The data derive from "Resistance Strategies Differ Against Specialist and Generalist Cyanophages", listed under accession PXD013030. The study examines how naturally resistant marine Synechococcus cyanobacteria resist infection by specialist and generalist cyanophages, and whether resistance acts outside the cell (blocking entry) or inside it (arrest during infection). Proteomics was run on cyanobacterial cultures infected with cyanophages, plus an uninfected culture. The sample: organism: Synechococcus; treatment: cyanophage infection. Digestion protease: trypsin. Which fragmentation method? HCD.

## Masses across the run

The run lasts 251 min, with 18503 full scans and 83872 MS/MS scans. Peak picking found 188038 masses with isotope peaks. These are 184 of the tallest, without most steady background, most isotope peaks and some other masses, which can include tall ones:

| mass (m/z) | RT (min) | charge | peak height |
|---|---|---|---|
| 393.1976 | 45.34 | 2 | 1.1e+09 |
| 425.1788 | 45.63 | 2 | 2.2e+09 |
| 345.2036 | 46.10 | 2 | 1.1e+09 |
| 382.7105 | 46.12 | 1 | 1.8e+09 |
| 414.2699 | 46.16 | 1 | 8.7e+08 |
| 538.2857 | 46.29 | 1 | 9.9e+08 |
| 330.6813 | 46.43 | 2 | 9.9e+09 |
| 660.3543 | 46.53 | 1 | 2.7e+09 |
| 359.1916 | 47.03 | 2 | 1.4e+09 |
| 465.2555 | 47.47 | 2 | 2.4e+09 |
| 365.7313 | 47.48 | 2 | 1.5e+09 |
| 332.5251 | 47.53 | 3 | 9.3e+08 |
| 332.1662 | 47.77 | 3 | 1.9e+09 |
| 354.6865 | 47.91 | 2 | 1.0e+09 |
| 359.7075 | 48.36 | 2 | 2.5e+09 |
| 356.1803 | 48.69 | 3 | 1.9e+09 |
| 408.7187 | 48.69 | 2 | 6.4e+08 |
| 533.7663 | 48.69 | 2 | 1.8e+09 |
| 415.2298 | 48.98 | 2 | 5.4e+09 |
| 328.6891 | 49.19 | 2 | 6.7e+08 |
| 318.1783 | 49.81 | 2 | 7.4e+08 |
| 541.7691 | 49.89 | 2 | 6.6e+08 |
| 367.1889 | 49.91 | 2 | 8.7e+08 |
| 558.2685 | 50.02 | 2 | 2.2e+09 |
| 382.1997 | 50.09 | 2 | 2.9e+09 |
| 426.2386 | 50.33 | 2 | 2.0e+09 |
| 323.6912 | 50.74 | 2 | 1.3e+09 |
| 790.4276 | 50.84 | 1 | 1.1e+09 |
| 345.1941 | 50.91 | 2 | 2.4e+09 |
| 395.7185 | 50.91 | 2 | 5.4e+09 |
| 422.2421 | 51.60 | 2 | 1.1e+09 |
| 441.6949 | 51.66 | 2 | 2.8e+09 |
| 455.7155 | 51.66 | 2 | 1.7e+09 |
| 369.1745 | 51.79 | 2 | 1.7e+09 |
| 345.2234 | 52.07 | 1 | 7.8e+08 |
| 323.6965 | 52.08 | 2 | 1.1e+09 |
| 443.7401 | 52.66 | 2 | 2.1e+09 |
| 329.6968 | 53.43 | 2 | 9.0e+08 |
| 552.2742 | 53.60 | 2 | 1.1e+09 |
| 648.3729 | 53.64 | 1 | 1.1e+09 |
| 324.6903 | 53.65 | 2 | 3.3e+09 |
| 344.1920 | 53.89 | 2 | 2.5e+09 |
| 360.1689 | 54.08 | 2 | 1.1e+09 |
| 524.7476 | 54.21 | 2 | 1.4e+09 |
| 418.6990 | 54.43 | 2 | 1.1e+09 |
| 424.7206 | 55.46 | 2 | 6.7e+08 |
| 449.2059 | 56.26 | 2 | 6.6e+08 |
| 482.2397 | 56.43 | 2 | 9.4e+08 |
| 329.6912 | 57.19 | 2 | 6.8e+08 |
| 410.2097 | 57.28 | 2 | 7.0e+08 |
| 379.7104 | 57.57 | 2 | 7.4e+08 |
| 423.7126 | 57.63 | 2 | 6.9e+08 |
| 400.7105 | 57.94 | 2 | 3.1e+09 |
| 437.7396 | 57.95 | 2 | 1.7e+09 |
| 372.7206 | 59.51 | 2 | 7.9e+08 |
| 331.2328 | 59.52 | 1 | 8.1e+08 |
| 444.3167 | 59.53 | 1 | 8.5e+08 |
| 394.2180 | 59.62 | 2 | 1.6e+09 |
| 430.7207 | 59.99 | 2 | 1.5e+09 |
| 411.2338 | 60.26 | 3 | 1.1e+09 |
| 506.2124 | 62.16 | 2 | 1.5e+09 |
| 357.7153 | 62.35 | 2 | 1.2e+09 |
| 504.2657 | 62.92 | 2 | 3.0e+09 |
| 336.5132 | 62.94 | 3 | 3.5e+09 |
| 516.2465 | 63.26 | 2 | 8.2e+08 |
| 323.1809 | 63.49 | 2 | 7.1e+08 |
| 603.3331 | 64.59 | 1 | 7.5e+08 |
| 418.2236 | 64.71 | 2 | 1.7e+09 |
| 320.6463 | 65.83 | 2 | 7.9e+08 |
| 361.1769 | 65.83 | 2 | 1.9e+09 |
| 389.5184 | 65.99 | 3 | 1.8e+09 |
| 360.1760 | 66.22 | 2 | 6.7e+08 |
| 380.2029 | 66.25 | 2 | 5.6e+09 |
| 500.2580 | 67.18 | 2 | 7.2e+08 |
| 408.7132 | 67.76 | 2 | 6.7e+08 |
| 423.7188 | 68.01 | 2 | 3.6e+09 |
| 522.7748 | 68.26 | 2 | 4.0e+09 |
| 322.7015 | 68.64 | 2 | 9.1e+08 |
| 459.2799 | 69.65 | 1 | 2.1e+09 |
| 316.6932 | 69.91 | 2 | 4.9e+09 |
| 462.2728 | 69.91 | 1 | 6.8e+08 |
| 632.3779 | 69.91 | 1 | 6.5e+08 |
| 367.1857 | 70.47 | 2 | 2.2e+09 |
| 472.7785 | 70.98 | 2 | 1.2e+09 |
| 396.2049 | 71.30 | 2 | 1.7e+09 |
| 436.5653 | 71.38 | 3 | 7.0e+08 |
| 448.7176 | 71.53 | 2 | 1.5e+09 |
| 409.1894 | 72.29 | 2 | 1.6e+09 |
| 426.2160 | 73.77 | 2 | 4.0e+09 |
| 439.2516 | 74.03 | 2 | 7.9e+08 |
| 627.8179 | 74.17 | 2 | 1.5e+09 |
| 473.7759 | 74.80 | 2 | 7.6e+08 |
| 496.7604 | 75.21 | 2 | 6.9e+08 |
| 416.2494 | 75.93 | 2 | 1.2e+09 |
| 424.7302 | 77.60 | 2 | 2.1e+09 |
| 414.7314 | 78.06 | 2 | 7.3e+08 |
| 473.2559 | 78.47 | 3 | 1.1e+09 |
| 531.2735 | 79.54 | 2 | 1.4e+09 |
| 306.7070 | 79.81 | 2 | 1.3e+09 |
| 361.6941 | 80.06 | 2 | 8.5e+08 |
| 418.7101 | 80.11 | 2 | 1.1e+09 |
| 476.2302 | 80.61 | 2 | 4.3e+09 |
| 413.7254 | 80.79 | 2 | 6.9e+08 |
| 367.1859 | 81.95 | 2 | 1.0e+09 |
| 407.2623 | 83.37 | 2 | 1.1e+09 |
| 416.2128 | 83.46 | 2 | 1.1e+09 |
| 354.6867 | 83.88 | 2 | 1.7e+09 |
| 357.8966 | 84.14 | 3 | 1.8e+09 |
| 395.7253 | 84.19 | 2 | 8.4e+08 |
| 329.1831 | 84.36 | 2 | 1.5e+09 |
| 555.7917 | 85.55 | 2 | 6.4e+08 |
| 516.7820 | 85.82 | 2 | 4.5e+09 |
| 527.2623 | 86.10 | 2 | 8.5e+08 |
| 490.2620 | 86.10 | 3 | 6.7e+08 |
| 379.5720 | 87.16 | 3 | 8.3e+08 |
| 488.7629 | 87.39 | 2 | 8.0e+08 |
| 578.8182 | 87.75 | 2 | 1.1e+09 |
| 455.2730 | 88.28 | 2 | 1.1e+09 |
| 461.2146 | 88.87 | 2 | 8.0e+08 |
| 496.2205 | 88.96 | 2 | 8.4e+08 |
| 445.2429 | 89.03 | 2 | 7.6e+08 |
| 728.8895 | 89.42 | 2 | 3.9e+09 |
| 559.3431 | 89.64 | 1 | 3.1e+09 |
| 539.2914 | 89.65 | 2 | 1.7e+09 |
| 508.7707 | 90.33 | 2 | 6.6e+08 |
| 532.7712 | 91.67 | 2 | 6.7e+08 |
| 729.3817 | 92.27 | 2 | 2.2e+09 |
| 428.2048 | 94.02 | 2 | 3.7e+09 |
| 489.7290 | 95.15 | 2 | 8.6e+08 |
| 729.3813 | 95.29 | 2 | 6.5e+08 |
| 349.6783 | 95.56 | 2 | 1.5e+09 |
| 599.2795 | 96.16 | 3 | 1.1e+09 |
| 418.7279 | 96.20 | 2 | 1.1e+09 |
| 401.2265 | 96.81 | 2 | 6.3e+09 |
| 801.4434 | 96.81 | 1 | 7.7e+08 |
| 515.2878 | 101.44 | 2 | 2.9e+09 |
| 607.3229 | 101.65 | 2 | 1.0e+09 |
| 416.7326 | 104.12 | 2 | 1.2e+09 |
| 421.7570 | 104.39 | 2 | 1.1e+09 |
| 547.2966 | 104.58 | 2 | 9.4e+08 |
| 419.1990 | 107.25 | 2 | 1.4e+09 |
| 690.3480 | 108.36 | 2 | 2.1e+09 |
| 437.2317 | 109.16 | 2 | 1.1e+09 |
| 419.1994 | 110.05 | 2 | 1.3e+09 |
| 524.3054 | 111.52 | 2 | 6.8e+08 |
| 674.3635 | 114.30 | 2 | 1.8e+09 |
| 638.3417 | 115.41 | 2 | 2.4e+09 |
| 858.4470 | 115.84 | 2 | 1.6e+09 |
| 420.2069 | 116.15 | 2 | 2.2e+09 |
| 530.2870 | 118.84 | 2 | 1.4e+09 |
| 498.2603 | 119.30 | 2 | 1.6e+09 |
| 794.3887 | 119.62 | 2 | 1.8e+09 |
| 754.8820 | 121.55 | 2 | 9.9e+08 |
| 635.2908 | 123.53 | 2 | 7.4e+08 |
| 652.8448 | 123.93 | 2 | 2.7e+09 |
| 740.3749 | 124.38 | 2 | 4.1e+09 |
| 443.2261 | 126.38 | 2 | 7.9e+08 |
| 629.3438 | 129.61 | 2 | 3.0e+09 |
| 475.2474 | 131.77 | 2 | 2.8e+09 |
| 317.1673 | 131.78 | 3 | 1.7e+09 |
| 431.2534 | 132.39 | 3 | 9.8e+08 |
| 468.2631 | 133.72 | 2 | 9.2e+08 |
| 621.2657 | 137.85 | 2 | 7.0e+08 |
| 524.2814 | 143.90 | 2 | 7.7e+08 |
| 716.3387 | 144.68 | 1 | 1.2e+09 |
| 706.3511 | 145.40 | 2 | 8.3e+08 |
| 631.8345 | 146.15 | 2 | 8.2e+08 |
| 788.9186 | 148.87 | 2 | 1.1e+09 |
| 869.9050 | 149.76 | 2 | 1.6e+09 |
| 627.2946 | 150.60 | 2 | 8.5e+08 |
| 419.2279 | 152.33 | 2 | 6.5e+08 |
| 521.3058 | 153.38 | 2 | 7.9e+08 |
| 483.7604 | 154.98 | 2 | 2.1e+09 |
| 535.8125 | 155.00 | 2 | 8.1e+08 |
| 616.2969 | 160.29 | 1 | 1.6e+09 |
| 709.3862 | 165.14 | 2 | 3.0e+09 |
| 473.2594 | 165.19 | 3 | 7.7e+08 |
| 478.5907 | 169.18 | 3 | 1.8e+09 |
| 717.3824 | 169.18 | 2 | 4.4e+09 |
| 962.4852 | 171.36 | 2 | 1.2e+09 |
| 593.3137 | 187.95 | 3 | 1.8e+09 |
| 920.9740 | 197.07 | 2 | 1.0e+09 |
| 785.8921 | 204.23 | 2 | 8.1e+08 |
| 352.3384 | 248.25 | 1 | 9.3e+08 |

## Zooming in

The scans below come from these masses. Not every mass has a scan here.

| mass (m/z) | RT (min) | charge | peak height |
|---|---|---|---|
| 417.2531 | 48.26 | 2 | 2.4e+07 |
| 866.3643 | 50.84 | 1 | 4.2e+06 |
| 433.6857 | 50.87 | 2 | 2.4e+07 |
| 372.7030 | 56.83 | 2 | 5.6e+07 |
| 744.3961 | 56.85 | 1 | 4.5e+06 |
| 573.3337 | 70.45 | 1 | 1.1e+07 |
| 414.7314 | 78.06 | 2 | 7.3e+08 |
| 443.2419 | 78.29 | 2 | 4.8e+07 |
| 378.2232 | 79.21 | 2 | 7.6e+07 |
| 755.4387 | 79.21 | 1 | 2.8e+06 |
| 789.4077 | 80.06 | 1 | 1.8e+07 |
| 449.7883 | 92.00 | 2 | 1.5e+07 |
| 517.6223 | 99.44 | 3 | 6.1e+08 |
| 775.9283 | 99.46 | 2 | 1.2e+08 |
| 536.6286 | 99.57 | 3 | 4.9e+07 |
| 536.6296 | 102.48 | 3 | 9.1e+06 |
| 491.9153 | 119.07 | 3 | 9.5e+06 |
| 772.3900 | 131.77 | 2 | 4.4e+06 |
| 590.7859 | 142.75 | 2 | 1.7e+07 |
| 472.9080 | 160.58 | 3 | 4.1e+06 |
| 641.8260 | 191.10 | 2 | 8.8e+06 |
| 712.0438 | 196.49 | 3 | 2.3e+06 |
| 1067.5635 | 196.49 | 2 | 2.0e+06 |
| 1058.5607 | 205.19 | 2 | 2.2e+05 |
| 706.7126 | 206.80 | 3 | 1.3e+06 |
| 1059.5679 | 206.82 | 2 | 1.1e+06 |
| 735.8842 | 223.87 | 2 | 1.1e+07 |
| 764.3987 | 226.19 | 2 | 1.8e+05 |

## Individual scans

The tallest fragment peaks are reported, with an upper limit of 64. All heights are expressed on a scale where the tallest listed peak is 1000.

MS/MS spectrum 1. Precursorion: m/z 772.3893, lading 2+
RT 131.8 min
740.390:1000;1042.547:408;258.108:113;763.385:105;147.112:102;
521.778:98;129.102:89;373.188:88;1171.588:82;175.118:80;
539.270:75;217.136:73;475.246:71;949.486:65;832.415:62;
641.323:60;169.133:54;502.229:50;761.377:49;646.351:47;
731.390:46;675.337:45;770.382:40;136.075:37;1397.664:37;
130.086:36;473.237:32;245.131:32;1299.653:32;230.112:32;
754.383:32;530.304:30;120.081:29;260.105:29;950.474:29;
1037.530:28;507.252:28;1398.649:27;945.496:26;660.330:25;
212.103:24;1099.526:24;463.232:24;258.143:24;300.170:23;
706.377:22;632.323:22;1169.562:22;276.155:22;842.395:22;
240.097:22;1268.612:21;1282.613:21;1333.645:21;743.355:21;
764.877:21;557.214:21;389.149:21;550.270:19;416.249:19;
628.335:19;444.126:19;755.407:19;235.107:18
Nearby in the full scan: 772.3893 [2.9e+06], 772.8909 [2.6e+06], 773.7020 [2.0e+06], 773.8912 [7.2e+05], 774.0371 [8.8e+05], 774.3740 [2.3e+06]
Putative peptide: LMQEPLADQTIER
Assignment confidence: confident
Ions assigned: y1 at 175.118; y5 at 646.351; y6 at 761.377; y7 at 832.415; y8 at 945.496; y9 at 1042.547; y9^2+ at 521.778; y10 at 1171.588; y11 at 1299.653; b2 at 245.131; b3 at 373.188; b4 at 502.229; y5-18 at 628.335; y11-17 at 1282.613; y11-18^2+ at 641.323; a2 at 217.136; precursor-18^2+ at 763.385; int. MQE at 389.149

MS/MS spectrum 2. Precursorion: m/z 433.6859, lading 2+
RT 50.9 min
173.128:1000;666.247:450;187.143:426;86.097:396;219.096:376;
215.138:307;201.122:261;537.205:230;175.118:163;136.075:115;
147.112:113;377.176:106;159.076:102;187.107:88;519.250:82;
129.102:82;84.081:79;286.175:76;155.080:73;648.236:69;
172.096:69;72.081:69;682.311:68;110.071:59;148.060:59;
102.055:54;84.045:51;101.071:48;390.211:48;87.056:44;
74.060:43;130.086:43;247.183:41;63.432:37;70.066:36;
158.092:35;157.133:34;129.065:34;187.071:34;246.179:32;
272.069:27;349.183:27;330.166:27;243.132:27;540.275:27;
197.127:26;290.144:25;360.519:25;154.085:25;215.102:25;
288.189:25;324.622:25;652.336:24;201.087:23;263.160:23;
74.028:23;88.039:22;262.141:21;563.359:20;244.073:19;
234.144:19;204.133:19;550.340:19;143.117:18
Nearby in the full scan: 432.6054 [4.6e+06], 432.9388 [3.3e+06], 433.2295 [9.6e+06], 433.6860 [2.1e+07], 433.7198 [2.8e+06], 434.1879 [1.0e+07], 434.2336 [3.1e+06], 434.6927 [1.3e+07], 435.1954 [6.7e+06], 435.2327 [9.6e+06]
Putative peptide: SLEC[+57.0215]SDR
Assignment confidence: confident
Ions assigned: y1 at 175.118; y2 at 290.144; y3 at 377.176; y4 at 537.205; y5 at 666.247; b2 at 201.122; b3 at 330.166; y1-17 at 158.092; y5-18 at 648.236; y5-18^2+ at 324.622; a2 at 173.128; int. LE-28 at 215.138; int. LE at 243.132; imm(E-18) at 84.045; imm(L/I) at 86.097; imm(D) at 88.039; imm(E) at 102.055

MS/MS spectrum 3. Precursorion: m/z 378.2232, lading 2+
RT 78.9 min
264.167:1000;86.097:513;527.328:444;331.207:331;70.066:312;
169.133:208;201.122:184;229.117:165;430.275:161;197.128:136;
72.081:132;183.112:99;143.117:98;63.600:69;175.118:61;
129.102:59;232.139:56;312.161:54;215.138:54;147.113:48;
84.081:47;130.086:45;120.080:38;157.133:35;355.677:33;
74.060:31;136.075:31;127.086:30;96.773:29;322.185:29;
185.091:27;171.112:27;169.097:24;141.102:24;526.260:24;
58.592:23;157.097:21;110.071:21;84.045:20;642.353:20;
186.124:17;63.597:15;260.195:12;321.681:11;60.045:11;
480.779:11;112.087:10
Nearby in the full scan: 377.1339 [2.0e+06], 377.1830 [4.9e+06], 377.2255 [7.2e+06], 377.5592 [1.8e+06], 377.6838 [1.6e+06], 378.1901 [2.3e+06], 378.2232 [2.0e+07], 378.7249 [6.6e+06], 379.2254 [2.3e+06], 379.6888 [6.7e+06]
Putative peptide: LDPVVGR
Assignment confidence: probable
Ions assigned: y1 at 175.118; y2 at 232.139; y3 at 331.207; y4 at 430.275; y5 at 527.328; y5^2+ at 264.167; y6 at 642.353; y6^2+ at 321.681; b2 at 229.117; a2 at 201.122; int. VG-28 at 129.102; int. VG at 157.097; int. PV-28 at 169.133; int. PV at 197.128; imm(P) at 70.066; imm(V) at 72.081; imm(L/I) at 86.097; imm(R-17) at 112.087

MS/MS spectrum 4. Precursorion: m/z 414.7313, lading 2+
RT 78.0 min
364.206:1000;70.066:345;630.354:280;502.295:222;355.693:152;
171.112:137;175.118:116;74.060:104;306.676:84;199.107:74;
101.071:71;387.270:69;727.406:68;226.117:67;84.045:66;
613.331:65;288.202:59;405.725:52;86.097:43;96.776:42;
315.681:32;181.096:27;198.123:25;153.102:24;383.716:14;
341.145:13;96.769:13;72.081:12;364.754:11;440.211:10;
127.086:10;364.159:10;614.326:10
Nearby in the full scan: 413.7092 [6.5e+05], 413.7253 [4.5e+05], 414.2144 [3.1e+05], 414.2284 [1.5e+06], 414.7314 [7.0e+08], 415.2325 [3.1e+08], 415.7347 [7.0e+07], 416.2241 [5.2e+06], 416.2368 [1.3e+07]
Putative peptide: TPQDVLR
Assignment confidence: confident
Ions assigned: y1 at 175.118; y2 at 288.202; y3 at 387.270; y4 at 502.295; y5 at 630.354; y5^2+ at 315.681; y6 at 727.406; y6^2+ at 364.206; b2 at 199.107; y5-17 at 613.331; y5-18^2+ at 306.676; y6-17^2+ at 355.693; b2-18 at 181.096; a1 at 74.060; a2 at 171.112; precursor-18^2+ at 405.725; int. PQ-28 at 198.123; int. PQ at 226.117; int. PQD at 341.145; int. PQDV at 440.211; imm(P) at 70.066; imm(V) at 72.081; imm(Q-17) at 84.045; imm(L/I) at 86.097; imm(Q) at 101.071

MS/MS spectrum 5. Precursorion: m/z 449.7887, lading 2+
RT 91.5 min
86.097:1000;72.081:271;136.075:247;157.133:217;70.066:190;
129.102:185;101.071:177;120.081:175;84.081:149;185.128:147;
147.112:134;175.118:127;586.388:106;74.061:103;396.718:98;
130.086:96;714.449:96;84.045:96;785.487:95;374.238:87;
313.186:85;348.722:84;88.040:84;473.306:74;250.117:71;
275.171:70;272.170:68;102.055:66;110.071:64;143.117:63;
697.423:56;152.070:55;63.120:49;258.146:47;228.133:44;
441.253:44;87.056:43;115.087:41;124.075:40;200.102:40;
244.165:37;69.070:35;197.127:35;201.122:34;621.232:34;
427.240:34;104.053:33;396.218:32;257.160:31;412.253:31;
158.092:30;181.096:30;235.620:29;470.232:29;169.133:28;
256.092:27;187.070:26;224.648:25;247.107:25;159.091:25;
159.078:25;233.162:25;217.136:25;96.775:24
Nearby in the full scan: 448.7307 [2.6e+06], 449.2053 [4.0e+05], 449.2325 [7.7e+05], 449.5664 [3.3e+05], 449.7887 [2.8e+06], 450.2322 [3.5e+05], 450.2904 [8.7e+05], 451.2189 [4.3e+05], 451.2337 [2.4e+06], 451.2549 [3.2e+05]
Putative peptide: IAQLVVQK
Assignment confidence: confident
Ions assigned: y1 at 147.112; y2 at 275.171; y3 at 374.238; y4 at 473.306; y5 at 586.388; y6 at 714.449; y7 at 785.487; b2 at 185.128; b3 at 313.186; y1-18 at 129.102; y1-17 at 130.086; y2-18 at 257.160; y2-17 at 258.146; y6-17 at 697.423; a2 at 157.133; int. AQ at 200.102; int. VQ at 228.133; int. AQLV at 412.253; imm(V) at 72.081; imm(Q-17) at 84.045; imm(K-17) at 84.081; imm(L/I) at 86.097; imm(Q) at 101.071

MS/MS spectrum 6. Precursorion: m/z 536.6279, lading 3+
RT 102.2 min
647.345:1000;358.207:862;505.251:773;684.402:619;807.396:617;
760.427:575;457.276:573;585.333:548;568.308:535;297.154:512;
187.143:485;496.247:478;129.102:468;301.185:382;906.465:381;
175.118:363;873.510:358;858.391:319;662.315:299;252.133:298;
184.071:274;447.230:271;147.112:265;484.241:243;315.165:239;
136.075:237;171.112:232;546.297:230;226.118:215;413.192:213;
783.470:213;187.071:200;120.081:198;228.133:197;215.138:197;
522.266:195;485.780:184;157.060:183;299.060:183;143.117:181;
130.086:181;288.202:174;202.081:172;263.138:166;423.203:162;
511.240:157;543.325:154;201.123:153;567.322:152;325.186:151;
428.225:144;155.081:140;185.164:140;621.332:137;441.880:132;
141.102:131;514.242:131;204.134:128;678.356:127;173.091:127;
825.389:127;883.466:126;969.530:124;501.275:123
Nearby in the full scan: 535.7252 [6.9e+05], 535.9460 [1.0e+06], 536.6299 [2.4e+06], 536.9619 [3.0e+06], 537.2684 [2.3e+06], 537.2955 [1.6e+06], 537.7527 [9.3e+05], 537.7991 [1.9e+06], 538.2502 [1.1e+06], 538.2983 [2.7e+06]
Putative peptide: [+57.0215]-EKPQVGEVVQVGPGK
Assignment confidence: possible
Competing matches: EK[+57.0215]PQVGEVVQVGPGK [unlikely]; E[+57.0215]KPQVGEVVQVGPGK [unlikely]
Ions assigned under the best match: y1 at 147.112; y2 at 204.134; y3 at 301.185; y4 at 358.207; y5 at 457.276; y6 at 585.333; y7 at 684.402; y8 at 783.470; y10 at 969.530; b1 at 187.071; b2 at 315.165; y1-18 at 129.102; y1-17 at 130.086; y6-17 at 568.308; b2-18 at 297.154; b4-18 at 522.266; b5-18 at 621.332; b6-18 at 678.356; b7-18 at 807.396; b8-18 at 906.465; int. PQV at 325.186

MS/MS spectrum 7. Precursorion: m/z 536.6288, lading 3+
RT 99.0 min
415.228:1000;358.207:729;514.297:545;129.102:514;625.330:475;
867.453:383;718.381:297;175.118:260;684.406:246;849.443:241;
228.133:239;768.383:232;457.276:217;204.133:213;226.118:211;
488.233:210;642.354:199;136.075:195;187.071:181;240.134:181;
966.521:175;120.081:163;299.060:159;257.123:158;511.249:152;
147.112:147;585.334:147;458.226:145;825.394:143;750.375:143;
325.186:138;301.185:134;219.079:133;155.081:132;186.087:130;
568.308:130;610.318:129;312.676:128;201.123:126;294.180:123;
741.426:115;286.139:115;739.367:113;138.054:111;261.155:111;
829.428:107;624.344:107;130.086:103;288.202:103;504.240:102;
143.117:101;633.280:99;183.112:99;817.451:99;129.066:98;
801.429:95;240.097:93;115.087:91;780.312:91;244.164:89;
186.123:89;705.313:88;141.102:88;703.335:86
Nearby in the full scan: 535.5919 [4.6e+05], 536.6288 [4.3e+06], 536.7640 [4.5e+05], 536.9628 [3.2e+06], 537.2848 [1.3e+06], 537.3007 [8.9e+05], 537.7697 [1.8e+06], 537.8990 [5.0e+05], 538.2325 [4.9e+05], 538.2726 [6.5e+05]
Putative peptide: no peptide assigned

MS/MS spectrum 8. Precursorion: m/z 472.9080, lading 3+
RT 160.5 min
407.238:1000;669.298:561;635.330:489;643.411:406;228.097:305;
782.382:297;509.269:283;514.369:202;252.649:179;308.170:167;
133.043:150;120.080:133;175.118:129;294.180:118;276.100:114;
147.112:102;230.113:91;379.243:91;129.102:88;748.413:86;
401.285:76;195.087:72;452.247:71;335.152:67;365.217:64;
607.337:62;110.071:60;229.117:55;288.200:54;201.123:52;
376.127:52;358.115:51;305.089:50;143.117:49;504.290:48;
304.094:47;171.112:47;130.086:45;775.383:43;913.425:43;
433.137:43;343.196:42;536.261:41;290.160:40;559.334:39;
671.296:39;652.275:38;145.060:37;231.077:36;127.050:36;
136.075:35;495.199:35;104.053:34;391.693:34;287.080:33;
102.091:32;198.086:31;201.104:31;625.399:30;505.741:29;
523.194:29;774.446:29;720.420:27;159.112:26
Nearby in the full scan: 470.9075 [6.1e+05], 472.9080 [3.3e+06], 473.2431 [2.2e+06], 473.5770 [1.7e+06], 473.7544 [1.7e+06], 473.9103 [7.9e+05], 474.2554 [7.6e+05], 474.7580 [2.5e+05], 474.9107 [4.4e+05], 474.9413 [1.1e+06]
Putative peptide: HGLVPMLC[+57.0215]GSAFK
Assignment confidence: confident
Ions assigned: y1 at 147.112; y2 at 294.180; y3 at 365.217; y4 at 452.247; y5 at 509.269; y6 at 669.298; y6^2+ at 335.152; y7 at 782.382; y7^2+ at 391.693; y8 at 913.425; y9^2+ at 505.741; b2 at 195.087; b3 at 308.170; b4 at 407.238; b5 at 504.290; b5^2+ at 252.649; b6 at 635.330; b7 at 748.413; y1-18 at 129.102; y1-17 at 130.086; y6-17 at 652.275; b3-18 at 290.160; a4 at 379.243; a6 at 607.337; a7 at 720.420; int. GS-18 at 127.050; int. GL-28 at 143.117; int. GS at 145.060; int. GL at 171.112; int. C[+57.0215]GS-18 at 287.080; int. C[+57.0215]GS at 305.089; int. C[+57.0215]GSA at 376.127; imm(M) at 104.053; imm(H) at 110.071; imm(F) at 120.080; imm(C(cam)) at 133.043

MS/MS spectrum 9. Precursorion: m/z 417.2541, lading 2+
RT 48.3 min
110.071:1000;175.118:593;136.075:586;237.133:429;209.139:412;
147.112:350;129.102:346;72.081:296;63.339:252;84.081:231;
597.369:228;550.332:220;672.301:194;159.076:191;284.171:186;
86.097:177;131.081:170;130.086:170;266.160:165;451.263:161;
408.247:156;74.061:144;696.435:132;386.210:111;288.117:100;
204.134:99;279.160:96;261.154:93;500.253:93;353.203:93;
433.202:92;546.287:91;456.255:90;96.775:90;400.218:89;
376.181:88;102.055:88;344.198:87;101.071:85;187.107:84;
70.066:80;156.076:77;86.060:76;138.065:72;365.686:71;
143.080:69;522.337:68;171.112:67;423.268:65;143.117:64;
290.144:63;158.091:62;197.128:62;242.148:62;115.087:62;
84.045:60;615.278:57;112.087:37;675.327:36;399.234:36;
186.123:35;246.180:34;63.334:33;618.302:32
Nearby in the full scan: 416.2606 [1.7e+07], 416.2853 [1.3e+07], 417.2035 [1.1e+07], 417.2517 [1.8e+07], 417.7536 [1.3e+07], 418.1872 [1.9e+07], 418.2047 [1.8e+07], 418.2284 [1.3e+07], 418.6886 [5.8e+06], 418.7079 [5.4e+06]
Putative peptide: HVTLVHK
Assignment confidence: confident
Ions assigned: y1 at 147.112; y2 at 284.171; y5 at 597.369; y6 at 696.435; b2 at 237.133; b4 at 451.263; b5 at 550.332; b6^2+ at 344.198; y1-18 at 129.102; y1-17 at 130.086; y2-18 at 266.160; a2 at 209.139; a4 at 423.268; a5 at 522.337; precursor-18^2+ at 408.247; imm(V) at 72.081; imm(T) at 74.061; imm(K-17) at 84.081; imm(L/I) at 86.097; imm(H) at 110.071
Apparently also in the isolation window: YGDNPNR/2 at m/z 418.19, with y1 at 175.118; y3 at 386.210; y4 at 500.253; y5 at 615.278; y6 at 672.301

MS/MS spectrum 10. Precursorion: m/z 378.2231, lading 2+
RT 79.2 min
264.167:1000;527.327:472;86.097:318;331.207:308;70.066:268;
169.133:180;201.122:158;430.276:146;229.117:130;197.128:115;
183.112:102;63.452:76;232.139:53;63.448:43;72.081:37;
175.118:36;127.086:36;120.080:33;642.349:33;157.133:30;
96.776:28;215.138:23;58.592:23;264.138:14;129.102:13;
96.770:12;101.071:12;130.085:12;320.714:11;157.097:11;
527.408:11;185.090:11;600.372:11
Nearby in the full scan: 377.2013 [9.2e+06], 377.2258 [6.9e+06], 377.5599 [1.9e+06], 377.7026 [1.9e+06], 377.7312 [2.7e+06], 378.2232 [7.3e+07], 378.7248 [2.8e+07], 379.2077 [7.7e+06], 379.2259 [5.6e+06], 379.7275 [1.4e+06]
Same precursor as scan 3 and at about the same time. The peaks in common include that scan's b2, y1, y2, y3, y4, y5, y5^2+ and y6.
Putative peptide: LDPVVGR
Assignment confidence: probable
Ions assigned: y1 at 175.118; y2 at 232.139; y3 at 331.207; y4 at 430.276; y5 at 527.327; y5^2+ at 264.167; y6 at 642.349; b2 at 229.117; a2 at 201.122; int. VG-28 at 129.102; int. VG at 157.097; int. PV-28 at 169.133; int. PV at 197.128; imm(P) at 70.066; imm(V) at 72.081; imm(L/I) at 86.097

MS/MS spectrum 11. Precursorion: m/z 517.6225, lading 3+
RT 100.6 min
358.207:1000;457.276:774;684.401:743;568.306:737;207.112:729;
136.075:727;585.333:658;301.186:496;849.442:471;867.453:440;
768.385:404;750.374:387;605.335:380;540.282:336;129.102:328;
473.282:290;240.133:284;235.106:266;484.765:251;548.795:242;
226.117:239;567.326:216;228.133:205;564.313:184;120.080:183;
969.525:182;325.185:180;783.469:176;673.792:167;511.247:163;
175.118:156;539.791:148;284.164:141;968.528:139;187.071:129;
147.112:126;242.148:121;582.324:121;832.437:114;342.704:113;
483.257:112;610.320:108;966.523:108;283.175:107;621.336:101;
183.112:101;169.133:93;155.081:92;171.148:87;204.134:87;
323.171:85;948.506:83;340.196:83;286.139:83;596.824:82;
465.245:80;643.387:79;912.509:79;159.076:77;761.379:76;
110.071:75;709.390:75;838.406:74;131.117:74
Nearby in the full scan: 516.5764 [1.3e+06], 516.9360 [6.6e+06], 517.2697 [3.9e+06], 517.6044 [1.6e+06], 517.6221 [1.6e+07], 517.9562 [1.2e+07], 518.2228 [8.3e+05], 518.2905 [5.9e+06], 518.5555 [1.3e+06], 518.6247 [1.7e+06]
Putative peptide: EKPQVGEVVQVGPGK
Assignment confidence: confident
Ions assigned: y1 at 147.112; y2 at 204.134; y3 at 301.186; y4 at 358.207; y5 at 457.276; y6 at 585.333; y7 at 684.401; y7^2+ at 342.704; y8 at 783.469; y9 at 912.509; y10 at 969.525; b4 at 483.257; b5 at 582.324; b7 at 768.385; b8 at 867.453; b9 at 966.523; y1-18 at 129.102; y3-18 at 283.175; y4-18 at 340.196; y6-17 at 568.306; b2-18 at 240.133; b4-18 at 465.245; b5-18 at 564.313; b6-18 at 621.336; b7-18 at 750.374; b8-18 at 849.442; b9-18 at 948.506; int. GP at 155.081; int. GE-28 at 159.076; int. GE at 187.071; int. PQ at 226.117; int. QV at 228.133; int. VGE at 286.139; int. PQV at 325.185; int. PQVGE at 511.247; int. PQVGEV at 610.320

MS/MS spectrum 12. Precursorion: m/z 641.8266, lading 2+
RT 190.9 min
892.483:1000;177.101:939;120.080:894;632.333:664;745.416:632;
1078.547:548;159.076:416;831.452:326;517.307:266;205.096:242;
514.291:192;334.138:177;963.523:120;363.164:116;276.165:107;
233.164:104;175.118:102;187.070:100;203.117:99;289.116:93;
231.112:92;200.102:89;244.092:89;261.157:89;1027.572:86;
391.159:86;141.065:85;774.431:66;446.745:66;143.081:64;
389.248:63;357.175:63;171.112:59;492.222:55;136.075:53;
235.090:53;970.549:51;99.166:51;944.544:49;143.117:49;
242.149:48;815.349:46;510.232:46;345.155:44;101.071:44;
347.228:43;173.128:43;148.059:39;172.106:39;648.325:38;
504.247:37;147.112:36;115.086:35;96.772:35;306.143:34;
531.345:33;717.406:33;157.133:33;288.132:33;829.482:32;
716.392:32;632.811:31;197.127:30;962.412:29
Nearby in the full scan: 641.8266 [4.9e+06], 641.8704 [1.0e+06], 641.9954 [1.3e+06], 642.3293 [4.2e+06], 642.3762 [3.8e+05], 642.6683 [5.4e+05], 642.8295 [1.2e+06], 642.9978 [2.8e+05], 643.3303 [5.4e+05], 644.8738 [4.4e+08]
Putative peptide: GFN[+0.9840]AFIDQITR
Assignment confidence: confident
Ions assigned: y1 at 175.118; y2 at 276.165; y3 at 389.248; y4 at 517.307; y5 at 632.333; y6 at 745.416; y7 at 892.483; y7^2+ at 446.745; y8 at 963.523; y9 at 1078.547; b2 at 205.096; b4 at 391.159; a2 at 177.101; a4 at 363.164; precursor-18^2+ at 632.811; int. N[+0.9840]A-28 at 159.076; int. N[+0.9840]A at 187.070; int. FI-28 at 233.164; int. QI at 242.149; int. DQ at 244.092; int. FI at 261.157; int. FN[+0.9840]A at 334.138; int. IDQ at 357.175; imm(Q) at 101.071; imm(F) at 120.080

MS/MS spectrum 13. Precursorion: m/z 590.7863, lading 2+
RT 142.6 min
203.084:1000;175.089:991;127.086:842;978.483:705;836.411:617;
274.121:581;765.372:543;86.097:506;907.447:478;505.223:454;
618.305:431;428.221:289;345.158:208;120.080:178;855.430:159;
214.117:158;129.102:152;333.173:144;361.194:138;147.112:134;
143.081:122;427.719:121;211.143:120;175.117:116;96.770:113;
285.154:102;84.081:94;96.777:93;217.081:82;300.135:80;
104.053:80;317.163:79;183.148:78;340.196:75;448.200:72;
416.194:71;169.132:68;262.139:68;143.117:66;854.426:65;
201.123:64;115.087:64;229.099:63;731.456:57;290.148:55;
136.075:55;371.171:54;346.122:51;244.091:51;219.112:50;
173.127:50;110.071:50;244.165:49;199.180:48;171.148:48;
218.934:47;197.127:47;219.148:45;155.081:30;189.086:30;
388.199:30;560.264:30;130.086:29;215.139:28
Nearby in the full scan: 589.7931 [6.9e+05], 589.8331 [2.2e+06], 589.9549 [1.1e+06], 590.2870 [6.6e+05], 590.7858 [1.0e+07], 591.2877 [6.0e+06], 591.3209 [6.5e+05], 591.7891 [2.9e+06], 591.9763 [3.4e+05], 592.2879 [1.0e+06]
Putative peptide: AMAAAFLGDADK
Assignment confidence: confident
Ions assigned: y1 at 147.112; y2 at 262.139; y3 at 333.173; y4 at 448.200; y5 at 505.223; y6 at 618.305; y7 at 765.372; y8 at 836.411; y9 at 907.447; y10 at 978.483; b2 at 203.084; b3 at 274.121; b4 at 345.158; b5 at 416.194; y1-18 at 129.102; y1-17 at 130.086; a2 at 175.089; a4 at 317.163; a5 at 388.199; int. AA-28 at 115.087; int. AA at 143.081; int. AAA at 214.117; int. AF at 219.112; int. GDA at 244.091; int. AAF at 290.148; imm(K-17) at 84.081; imm(L/I) at 86.097; imm(M) at 104.053; imm(F) at 120.080

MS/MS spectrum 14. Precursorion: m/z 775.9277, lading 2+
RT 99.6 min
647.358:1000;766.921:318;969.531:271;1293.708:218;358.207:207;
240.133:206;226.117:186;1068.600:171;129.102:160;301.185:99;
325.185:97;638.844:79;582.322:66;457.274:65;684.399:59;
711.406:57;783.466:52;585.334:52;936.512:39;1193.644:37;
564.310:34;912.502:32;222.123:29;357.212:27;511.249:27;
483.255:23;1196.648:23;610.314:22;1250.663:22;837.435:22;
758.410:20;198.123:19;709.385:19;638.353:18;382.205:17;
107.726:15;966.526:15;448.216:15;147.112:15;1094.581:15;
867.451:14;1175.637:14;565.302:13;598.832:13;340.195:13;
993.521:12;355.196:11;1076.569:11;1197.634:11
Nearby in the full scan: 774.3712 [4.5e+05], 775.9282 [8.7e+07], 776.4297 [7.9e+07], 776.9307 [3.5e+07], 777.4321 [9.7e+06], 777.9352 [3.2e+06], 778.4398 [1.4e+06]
Same neutral mass as scan 11, in a different charge state. Shared peaks include scan 11's y3, y4, y5, y6, y7, y8, y9 and y10.
Putative peptide: EKPQVGEVVQVGPGK
Assignment confidence: confident
Ions assigned: y1 at 147.112; y3 at 301.185; y4 at 358.207; y5 at 457.274; y6 at 585.334; y7 at 684.399; y8 at 783.466; y9 at 912.502; y10 at 969.531; y11 at 1068.600; y12 at 1196.648; y12^2+ at 598.832; y13 at 1293.708; y13^2+ at 647.358; y14^2+ at 711.406; b3 at 355.196; b4 at 483.255; b5 at 582.322; b8 at 867.451; b9 at 966.526; b10 at 1094.581; b11 at 1193.644; b12 at 1250.663; y1-18 at 129.102; y4-18 at 340.195; y13-18^2+ at 638.353; y13-17^2+ at 638.844; b2-18 at 240.133; b5-18 at 564.310; b10-18 at 1076.569; b11-18 at 1175.637; precursor-18^2+ at 766.921; int. PQ-28 at 198.123; int. PQ at 226.117; int. PQV at 325.185; int. PQVG at 382.205; int. PQVGE at 511.249; int. PQVGEV at 610.314

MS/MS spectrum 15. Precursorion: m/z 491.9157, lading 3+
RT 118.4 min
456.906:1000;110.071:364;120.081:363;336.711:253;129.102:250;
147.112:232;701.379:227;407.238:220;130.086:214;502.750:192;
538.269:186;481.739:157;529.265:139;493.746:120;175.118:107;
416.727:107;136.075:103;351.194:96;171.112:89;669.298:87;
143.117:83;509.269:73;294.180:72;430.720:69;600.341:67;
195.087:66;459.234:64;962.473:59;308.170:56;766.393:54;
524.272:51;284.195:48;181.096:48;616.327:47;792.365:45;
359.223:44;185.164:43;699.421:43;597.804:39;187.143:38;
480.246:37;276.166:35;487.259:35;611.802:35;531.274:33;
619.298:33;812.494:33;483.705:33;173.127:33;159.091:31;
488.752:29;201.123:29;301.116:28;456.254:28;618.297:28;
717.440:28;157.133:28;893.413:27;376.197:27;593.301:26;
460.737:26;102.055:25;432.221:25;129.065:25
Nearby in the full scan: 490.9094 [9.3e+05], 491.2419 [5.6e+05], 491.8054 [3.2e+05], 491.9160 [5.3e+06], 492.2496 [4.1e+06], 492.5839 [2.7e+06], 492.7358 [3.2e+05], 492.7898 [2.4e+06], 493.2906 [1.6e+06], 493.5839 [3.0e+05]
Putative peptide: none found

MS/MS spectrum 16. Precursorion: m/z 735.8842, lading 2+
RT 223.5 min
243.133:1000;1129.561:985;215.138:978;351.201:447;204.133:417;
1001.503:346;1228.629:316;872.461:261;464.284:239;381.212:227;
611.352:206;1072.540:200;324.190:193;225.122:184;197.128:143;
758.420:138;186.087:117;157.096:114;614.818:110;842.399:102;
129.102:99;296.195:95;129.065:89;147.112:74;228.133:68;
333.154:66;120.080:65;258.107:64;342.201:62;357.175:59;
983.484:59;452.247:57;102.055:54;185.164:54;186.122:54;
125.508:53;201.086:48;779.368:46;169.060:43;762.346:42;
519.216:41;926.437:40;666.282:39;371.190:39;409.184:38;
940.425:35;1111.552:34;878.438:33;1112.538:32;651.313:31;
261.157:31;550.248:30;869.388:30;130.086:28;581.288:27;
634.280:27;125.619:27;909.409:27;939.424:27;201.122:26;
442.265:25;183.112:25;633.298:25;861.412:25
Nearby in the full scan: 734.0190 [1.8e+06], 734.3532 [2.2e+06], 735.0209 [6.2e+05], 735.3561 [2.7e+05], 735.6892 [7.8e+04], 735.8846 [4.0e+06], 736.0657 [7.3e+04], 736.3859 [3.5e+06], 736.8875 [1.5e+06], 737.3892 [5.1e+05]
Putative peptide: ELVGAENFFLFGK
Assignment confidence: confident
Ions assigned: y1 at 147.112; y2 at 204.133; y3 at 351.201; y4 at 464.284; y5 at 611.352; y6 at 758.420; y7 at 872.461; y8 at 1001.503; y9 at 1072.540; y10 at 1129.561; y11 at 1228.629; y11^2+ at 614.818; b2 at 243.133; b3 at 342.201; y1-18 at 129.102; y1-17 at 130.086; y2-18 at 186.122; y10-18 at 1111.552; y10-17 at 1112.538; b2-18 at 225.122; b3-18 at 324.190; b4-18 at 381.212; b5-18 at 452.247; b6-18 at 581.288; b8-18 at 842.399; a1 at 102.055; a2 at 215.138; int. GA at 129.065; int. VG at 157.096; int. AE at 201.086; int. VGA at 228.133; int. GAE at 258.107; int. FL at 261.157; int. VGAE at 357.175; int. NFF at 409.184; imm(F) at 120.080

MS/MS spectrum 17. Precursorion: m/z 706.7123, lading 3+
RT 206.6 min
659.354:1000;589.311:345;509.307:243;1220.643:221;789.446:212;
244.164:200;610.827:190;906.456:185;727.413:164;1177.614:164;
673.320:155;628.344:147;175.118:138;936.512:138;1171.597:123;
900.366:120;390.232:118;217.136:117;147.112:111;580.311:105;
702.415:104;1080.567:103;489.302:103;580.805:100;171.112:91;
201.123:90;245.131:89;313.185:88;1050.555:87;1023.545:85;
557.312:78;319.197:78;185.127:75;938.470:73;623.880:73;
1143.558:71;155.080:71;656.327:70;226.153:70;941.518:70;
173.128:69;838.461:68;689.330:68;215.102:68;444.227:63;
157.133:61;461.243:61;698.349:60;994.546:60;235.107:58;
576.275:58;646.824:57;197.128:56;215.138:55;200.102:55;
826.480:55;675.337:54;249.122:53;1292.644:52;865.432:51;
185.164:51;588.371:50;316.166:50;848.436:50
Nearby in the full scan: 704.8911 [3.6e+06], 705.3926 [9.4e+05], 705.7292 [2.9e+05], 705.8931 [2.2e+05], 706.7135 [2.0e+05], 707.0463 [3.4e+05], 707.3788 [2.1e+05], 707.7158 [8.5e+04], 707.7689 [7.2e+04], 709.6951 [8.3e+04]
Putative peptide: MLAQLAVVDPGSFSNVVATAK
Assignment confidence: confident
Ions assigned: y1 at 147.112; y3 at 319.197; y4 at 390.232; y5 at 489.302; y6 at 588.371; y7 at 702.415; y8 at 789.446; y9 at 936.512; y10 at 1023.545; y11 at 1080.567; y12 at 1177.614; y12^2+ at 589.311; y13 at 1292.644; y13^2+ at 646.824; b2 at 245.131; b3 at 316.166; b4 at 444.227; b5 at 557.312; b6 at 628.344; b7 at 727.413; b8 at 826.480; b9 at 941.518; y2-17 at 201.123; y12-18^2+ at 580.311; y12-17^2+ at 580.805; a2 at 217.136; int. LAQ at 313.185

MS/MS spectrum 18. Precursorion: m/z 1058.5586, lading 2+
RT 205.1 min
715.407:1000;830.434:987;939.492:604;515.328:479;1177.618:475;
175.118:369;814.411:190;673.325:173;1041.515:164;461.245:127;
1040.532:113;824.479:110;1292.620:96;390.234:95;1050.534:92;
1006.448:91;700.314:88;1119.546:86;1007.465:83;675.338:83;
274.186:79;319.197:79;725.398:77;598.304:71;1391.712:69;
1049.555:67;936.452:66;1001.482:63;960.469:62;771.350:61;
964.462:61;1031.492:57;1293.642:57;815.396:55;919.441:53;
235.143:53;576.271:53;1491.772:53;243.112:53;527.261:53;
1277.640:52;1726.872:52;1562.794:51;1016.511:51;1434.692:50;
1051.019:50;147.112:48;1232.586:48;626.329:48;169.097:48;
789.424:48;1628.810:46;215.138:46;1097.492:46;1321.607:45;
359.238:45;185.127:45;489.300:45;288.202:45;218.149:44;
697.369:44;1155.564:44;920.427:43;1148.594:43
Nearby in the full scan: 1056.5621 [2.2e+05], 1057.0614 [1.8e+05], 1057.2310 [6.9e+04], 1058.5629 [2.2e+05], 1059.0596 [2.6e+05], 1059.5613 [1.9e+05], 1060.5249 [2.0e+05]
Putative peptide: unidentified

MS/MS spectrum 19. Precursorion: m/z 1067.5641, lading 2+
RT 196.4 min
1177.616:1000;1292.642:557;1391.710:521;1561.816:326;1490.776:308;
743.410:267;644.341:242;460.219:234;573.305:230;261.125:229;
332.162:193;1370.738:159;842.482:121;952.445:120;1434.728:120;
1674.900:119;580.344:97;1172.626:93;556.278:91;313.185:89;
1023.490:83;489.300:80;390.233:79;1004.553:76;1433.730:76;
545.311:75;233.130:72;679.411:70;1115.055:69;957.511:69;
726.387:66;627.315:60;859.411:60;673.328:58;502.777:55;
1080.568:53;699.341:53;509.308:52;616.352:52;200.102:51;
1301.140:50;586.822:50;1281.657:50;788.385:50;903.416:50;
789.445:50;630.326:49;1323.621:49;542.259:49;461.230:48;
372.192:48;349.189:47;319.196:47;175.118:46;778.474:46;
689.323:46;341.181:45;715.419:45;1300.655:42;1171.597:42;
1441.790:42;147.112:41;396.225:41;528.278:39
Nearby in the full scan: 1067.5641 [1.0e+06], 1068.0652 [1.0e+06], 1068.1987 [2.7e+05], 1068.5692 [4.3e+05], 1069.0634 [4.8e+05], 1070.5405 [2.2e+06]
Relative to scan 17, this peptide measures about 16.00 Da heavier. Shared peaks include scan 17's y1, y3, y4, y5, y8, y11, y12 and y13. Shifted by that mass: that scan's b2 to 261.125, b3 to 332.162, b4 to 460.219, b5 to 573.305, b6 to 644.341.
Putative peptide: M[+15.9949]LAQLAVVDPGSFSNVVATAK
Assignment confidence: confident
Ions assigned: y1 at 147.112; y3 at 319.196; y4 at 390.233; y5 at 489.300; y8 at 789.445; y11 at 1080.568; y12 at 1177.616; y13 at 1292.642; y14 at 1391.710; y15 at 1490.776; y16 at 1561.816; y17 at 1674.900; b2 at 261.125; b3 at 332.162; b4 at 460.219; b5 at 573.305; b6 at 644.341; b7 at 743.410; b8 at 842.482; b9 at 957.511; b4-64 at 396.225; b5-64 at 509.308; b5-17 at 556.278; b6-64 at 580.344; b6-17 at 627.315; b7-64 at 679.411; b7-17 at 726.387; b8-64 at 778.474; a2 at 233.130; a5 at 545.311; int. AQ at 200.102; int. LAQ at 313.185

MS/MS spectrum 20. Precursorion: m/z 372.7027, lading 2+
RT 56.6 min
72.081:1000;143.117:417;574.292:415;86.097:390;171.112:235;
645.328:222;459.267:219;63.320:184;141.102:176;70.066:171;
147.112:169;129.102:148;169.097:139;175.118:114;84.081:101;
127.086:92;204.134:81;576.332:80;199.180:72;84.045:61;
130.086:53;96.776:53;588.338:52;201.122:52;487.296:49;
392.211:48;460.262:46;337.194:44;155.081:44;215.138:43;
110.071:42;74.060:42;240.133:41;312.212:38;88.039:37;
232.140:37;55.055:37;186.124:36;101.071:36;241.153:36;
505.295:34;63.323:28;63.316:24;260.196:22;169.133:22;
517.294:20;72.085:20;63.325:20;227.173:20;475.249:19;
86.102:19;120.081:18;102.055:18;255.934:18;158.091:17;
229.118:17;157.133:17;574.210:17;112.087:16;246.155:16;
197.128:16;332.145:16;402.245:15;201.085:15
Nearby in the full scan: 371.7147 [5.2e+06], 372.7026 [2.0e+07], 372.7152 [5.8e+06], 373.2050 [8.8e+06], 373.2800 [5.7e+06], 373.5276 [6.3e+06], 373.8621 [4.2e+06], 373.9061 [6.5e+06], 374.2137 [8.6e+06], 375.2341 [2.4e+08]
Putative peptide: VADGGIGR
Assignment confidence: confident
Ions assigned: y1 at 175.118; y2 at 232.140; y4 at 402.245; y5 at 459.267; y6 at 574.292; y7 at 645.328; b2 at 171.112; y1-17 at 158.091; a2 at 143.117; imm(V) at 72.081; imm(L/I) at 86.097; imm(D) at 88.039; imm(R-17) at 112.087

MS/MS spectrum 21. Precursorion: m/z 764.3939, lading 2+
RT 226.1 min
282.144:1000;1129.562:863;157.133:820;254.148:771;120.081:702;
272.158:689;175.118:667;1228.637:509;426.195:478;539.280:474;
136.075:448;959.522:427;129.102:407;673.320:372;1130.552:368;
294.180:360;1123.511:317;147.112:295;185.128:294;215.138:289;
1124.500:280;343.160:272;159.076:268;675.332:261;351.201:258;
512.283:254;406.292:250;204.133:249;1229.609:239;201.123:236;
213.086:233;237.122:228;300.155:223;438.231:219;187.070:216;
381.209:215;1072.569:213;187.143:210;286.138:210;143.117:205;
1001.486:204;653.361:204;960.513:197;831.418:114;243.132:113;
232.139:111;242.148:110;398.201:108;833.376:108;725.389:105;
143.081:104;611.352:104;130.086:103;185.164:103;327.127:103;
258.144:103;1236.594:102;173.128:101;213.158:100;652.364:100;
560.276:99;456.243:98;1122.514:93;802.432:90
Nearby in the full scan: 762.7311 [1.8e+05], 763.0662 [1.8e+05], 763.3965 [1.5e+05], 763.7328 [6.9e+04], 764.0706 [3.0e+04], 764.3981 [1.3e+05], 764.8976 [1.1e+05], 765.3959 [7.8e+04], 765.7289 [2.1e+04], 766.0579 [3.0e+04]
Relative to scan 16, this peptide measures about 57.02 Da heavier. The peaks in common include that scan's y1, y2, y3, y5, y10 and y11. Moved by the same mass: that scan's b2 to 300.155.
Putative peptide: E[+57.0215]LVGAENFFLFGK
Assignment confidence: possible
Competing matches: [+57.0215]-ELVGAENFFLFGK [unlikely]
Ions assigned under the best match: y1 at 147.112; y2 at 204.133; y3 at 351.201; y5 at 611.352; y10 at 1129.562; y11 at 1228.637; b2 at 300.155; b4 at 456.243; y1-18 at 129.102; y1-17 at 130.086; b2-18 at 282.144; b3-18 at 381.209; b4-18 at 438.231; a1 at 159.076; a2 at 272.158; imm(F) at 120.081

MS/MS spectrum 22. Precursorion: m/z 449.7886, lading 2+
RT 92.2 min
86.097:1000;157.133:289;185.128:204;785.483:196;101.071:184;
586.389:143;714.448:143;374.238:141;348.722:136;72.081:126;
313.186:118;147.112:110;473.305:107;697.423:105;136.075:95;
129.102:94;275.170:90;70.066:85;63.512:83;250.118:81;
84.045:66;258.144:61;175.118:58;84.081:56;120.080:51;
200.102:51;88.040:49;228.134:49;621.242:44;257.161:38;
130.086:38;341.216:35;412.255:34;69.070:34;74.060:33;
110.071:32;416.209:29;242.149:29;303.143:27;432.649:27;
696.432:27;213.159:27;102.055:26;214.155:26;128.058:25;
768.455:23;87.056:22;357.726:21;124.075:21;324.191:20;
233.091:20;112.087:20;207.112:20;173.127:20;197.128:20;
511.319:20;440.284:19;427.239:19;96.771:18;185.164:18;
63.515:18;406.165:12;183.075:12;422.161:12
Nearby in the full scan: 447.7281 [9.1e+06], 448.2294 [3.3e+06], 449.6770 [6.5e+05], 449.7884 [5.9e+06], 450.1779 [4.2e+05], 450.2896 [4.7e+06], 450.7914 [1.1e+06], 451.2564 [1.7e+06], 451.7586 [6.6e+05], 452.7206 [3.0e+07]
Same precursor as scan 5. Recurring here: scan 5's b3, y1, y2, y3, y4, y5, y6 and y7.
Putative peptide: IAQLVVQK
Assignment confidence: confident
Ions assigned: y1 at 147.112; y2 at 275.170; y3 at 374.238; y4 at 473.305; y5 at 586.389; y6 at 714.448; y6^2+ at 357.726; y7 at 785.483; b2 at 185.128; b3 at 313.186; y1-18 at 129.102; y1-17 at 130.086; y2-18 at 257.161; y2-17 at 258.144; y6-17 at 697.423; y7-17 at 768.455; a2 at 157.133; int. LV-28 at 185.164; int. AQ at 200.102; int. LV at 213.159; int. QL-28 at 214.155; int. VQ at 228.134; int. QL at 242.149; int. QLV at 341.216; int. AQLV at 412.255; int. QLVV at 440.284; imm(V) at 72.081; imm(Q-17) at 84.045; imm(K-17) at 84.081; imm(L/I) at 86.097; imm(Q) at 101.071

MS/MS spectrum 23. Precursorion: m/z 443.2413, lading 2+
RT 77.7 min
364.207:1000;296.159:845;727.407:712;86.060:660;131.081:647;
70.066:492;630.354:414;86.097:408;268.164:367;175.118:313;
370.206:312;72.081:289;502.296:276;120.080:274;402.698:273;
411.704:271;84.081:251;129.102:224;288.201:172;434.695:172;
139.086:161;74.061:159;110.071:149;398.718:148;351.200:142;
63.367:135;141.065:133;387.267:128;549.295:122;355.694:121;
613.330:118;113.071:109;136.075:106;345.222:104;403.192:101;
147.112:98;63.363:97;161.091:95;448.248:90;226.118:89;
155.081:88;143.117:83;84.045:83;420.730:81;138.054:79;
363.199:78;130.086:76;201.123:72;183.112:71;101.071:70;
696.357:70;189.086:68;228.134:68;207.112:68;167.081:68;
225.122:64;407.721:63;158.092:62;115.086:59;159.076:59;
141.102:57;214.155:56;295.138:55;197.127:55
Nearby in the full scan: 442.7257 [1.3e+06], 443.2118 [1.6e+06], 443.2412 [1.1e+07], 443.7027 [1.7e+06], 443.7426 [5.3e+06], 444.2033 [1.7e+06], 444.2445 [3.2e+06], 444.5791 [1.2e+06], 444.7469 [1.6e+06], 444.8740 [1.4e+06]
Against scan 4, this peptide measures about 57.02 Da heavier. Recurring here: that scan's y1, y2, y3, y4, y5, y6 and y6^2+.
Putative peptide: [+57.0215]-TPQDVLR
Assignment confidence: probable
Ions assigned: y1 at 175.118; y2 at 288.201; y3 at 387.267; y4 at 502.296; y5 at 630.354; y6 at 727.407; y6^2+ at 364.207; b1 at 159.076; y1-17 at 158.092; y5-17 at 613.330; y6-17^2+ at 355.694; a1 at 131.081; a2 at 228.134; int. PQ at 226.118; imm(P) at 70.066; imm(V) at 72.081; imm(T) at 74.061; imm(Q-17) at 84.045; imm(L/I) at 86.097; imm(Q) at 101.071

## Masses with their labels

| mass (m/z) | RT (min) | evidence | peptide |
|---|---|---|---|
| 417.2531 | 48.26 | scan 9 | HVTLVHK |
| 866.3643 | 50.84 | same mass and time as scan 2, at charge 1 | SLEC[+57.0215]SDR |
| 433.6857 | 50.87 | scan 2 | SLEC[+57.0215]SDR |
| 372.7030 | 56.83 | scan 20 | VADGGIGR |
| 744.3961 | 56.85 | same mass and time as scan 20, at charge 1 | VADGGIGR |
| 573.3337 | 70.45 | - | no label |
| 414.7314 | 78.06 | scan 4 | TPQDVLR |
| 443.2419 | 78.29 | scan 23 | [+57.0215]-TPQDVLR |
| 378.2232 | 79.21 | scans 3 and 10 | LDPVVGR |
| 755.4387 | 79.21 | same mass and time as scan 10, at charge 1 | LDPVVGR |
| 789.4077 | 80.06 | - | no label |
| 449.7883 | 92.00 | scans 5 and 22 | IAQLVVQK |
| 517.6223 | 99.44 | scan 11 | EKPQVGEVVQVGPGK |
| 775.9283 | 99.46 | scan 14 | EKPQVGEVVQVGPGK |
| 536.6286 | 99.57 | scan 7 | no label |
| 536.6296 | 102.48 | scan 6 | [+57.0215]-EKPQVGEVVQVGPGK (site uncertain) |
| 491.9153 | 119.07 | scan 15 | no label |
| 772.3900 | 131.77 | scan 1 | LMQEPLADQTIER |
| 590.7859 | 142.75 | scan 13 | AMAAAFLGDADK |
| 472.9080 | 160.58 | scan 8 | HGLVPMLC[+57.0215]GSAFK |
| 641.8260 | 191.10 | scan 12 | GFN[+0.9840]AFIDQITR |
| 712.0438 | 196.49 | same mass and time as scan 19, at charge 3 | M[+15.9949]LAQLAVVDPGSFSNVVATAK |
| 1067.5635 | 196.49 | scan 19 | M[+15.9949]LAQLAVVDPGSFSNVVATAK |
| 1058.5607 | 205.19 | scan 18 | no label |
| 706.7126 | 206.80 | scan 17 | MLAQLAVVDPGSFSNVVATAK |
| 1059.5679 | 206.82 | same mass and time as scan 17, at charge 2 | MLAQLAVVDPGSFSNVVATAK |
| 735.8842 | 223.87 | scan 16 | ELVGAENFFLFGK |
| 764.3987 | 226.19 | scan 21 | E[+57.0215]LVGAENFFLFGK (site uncertain) |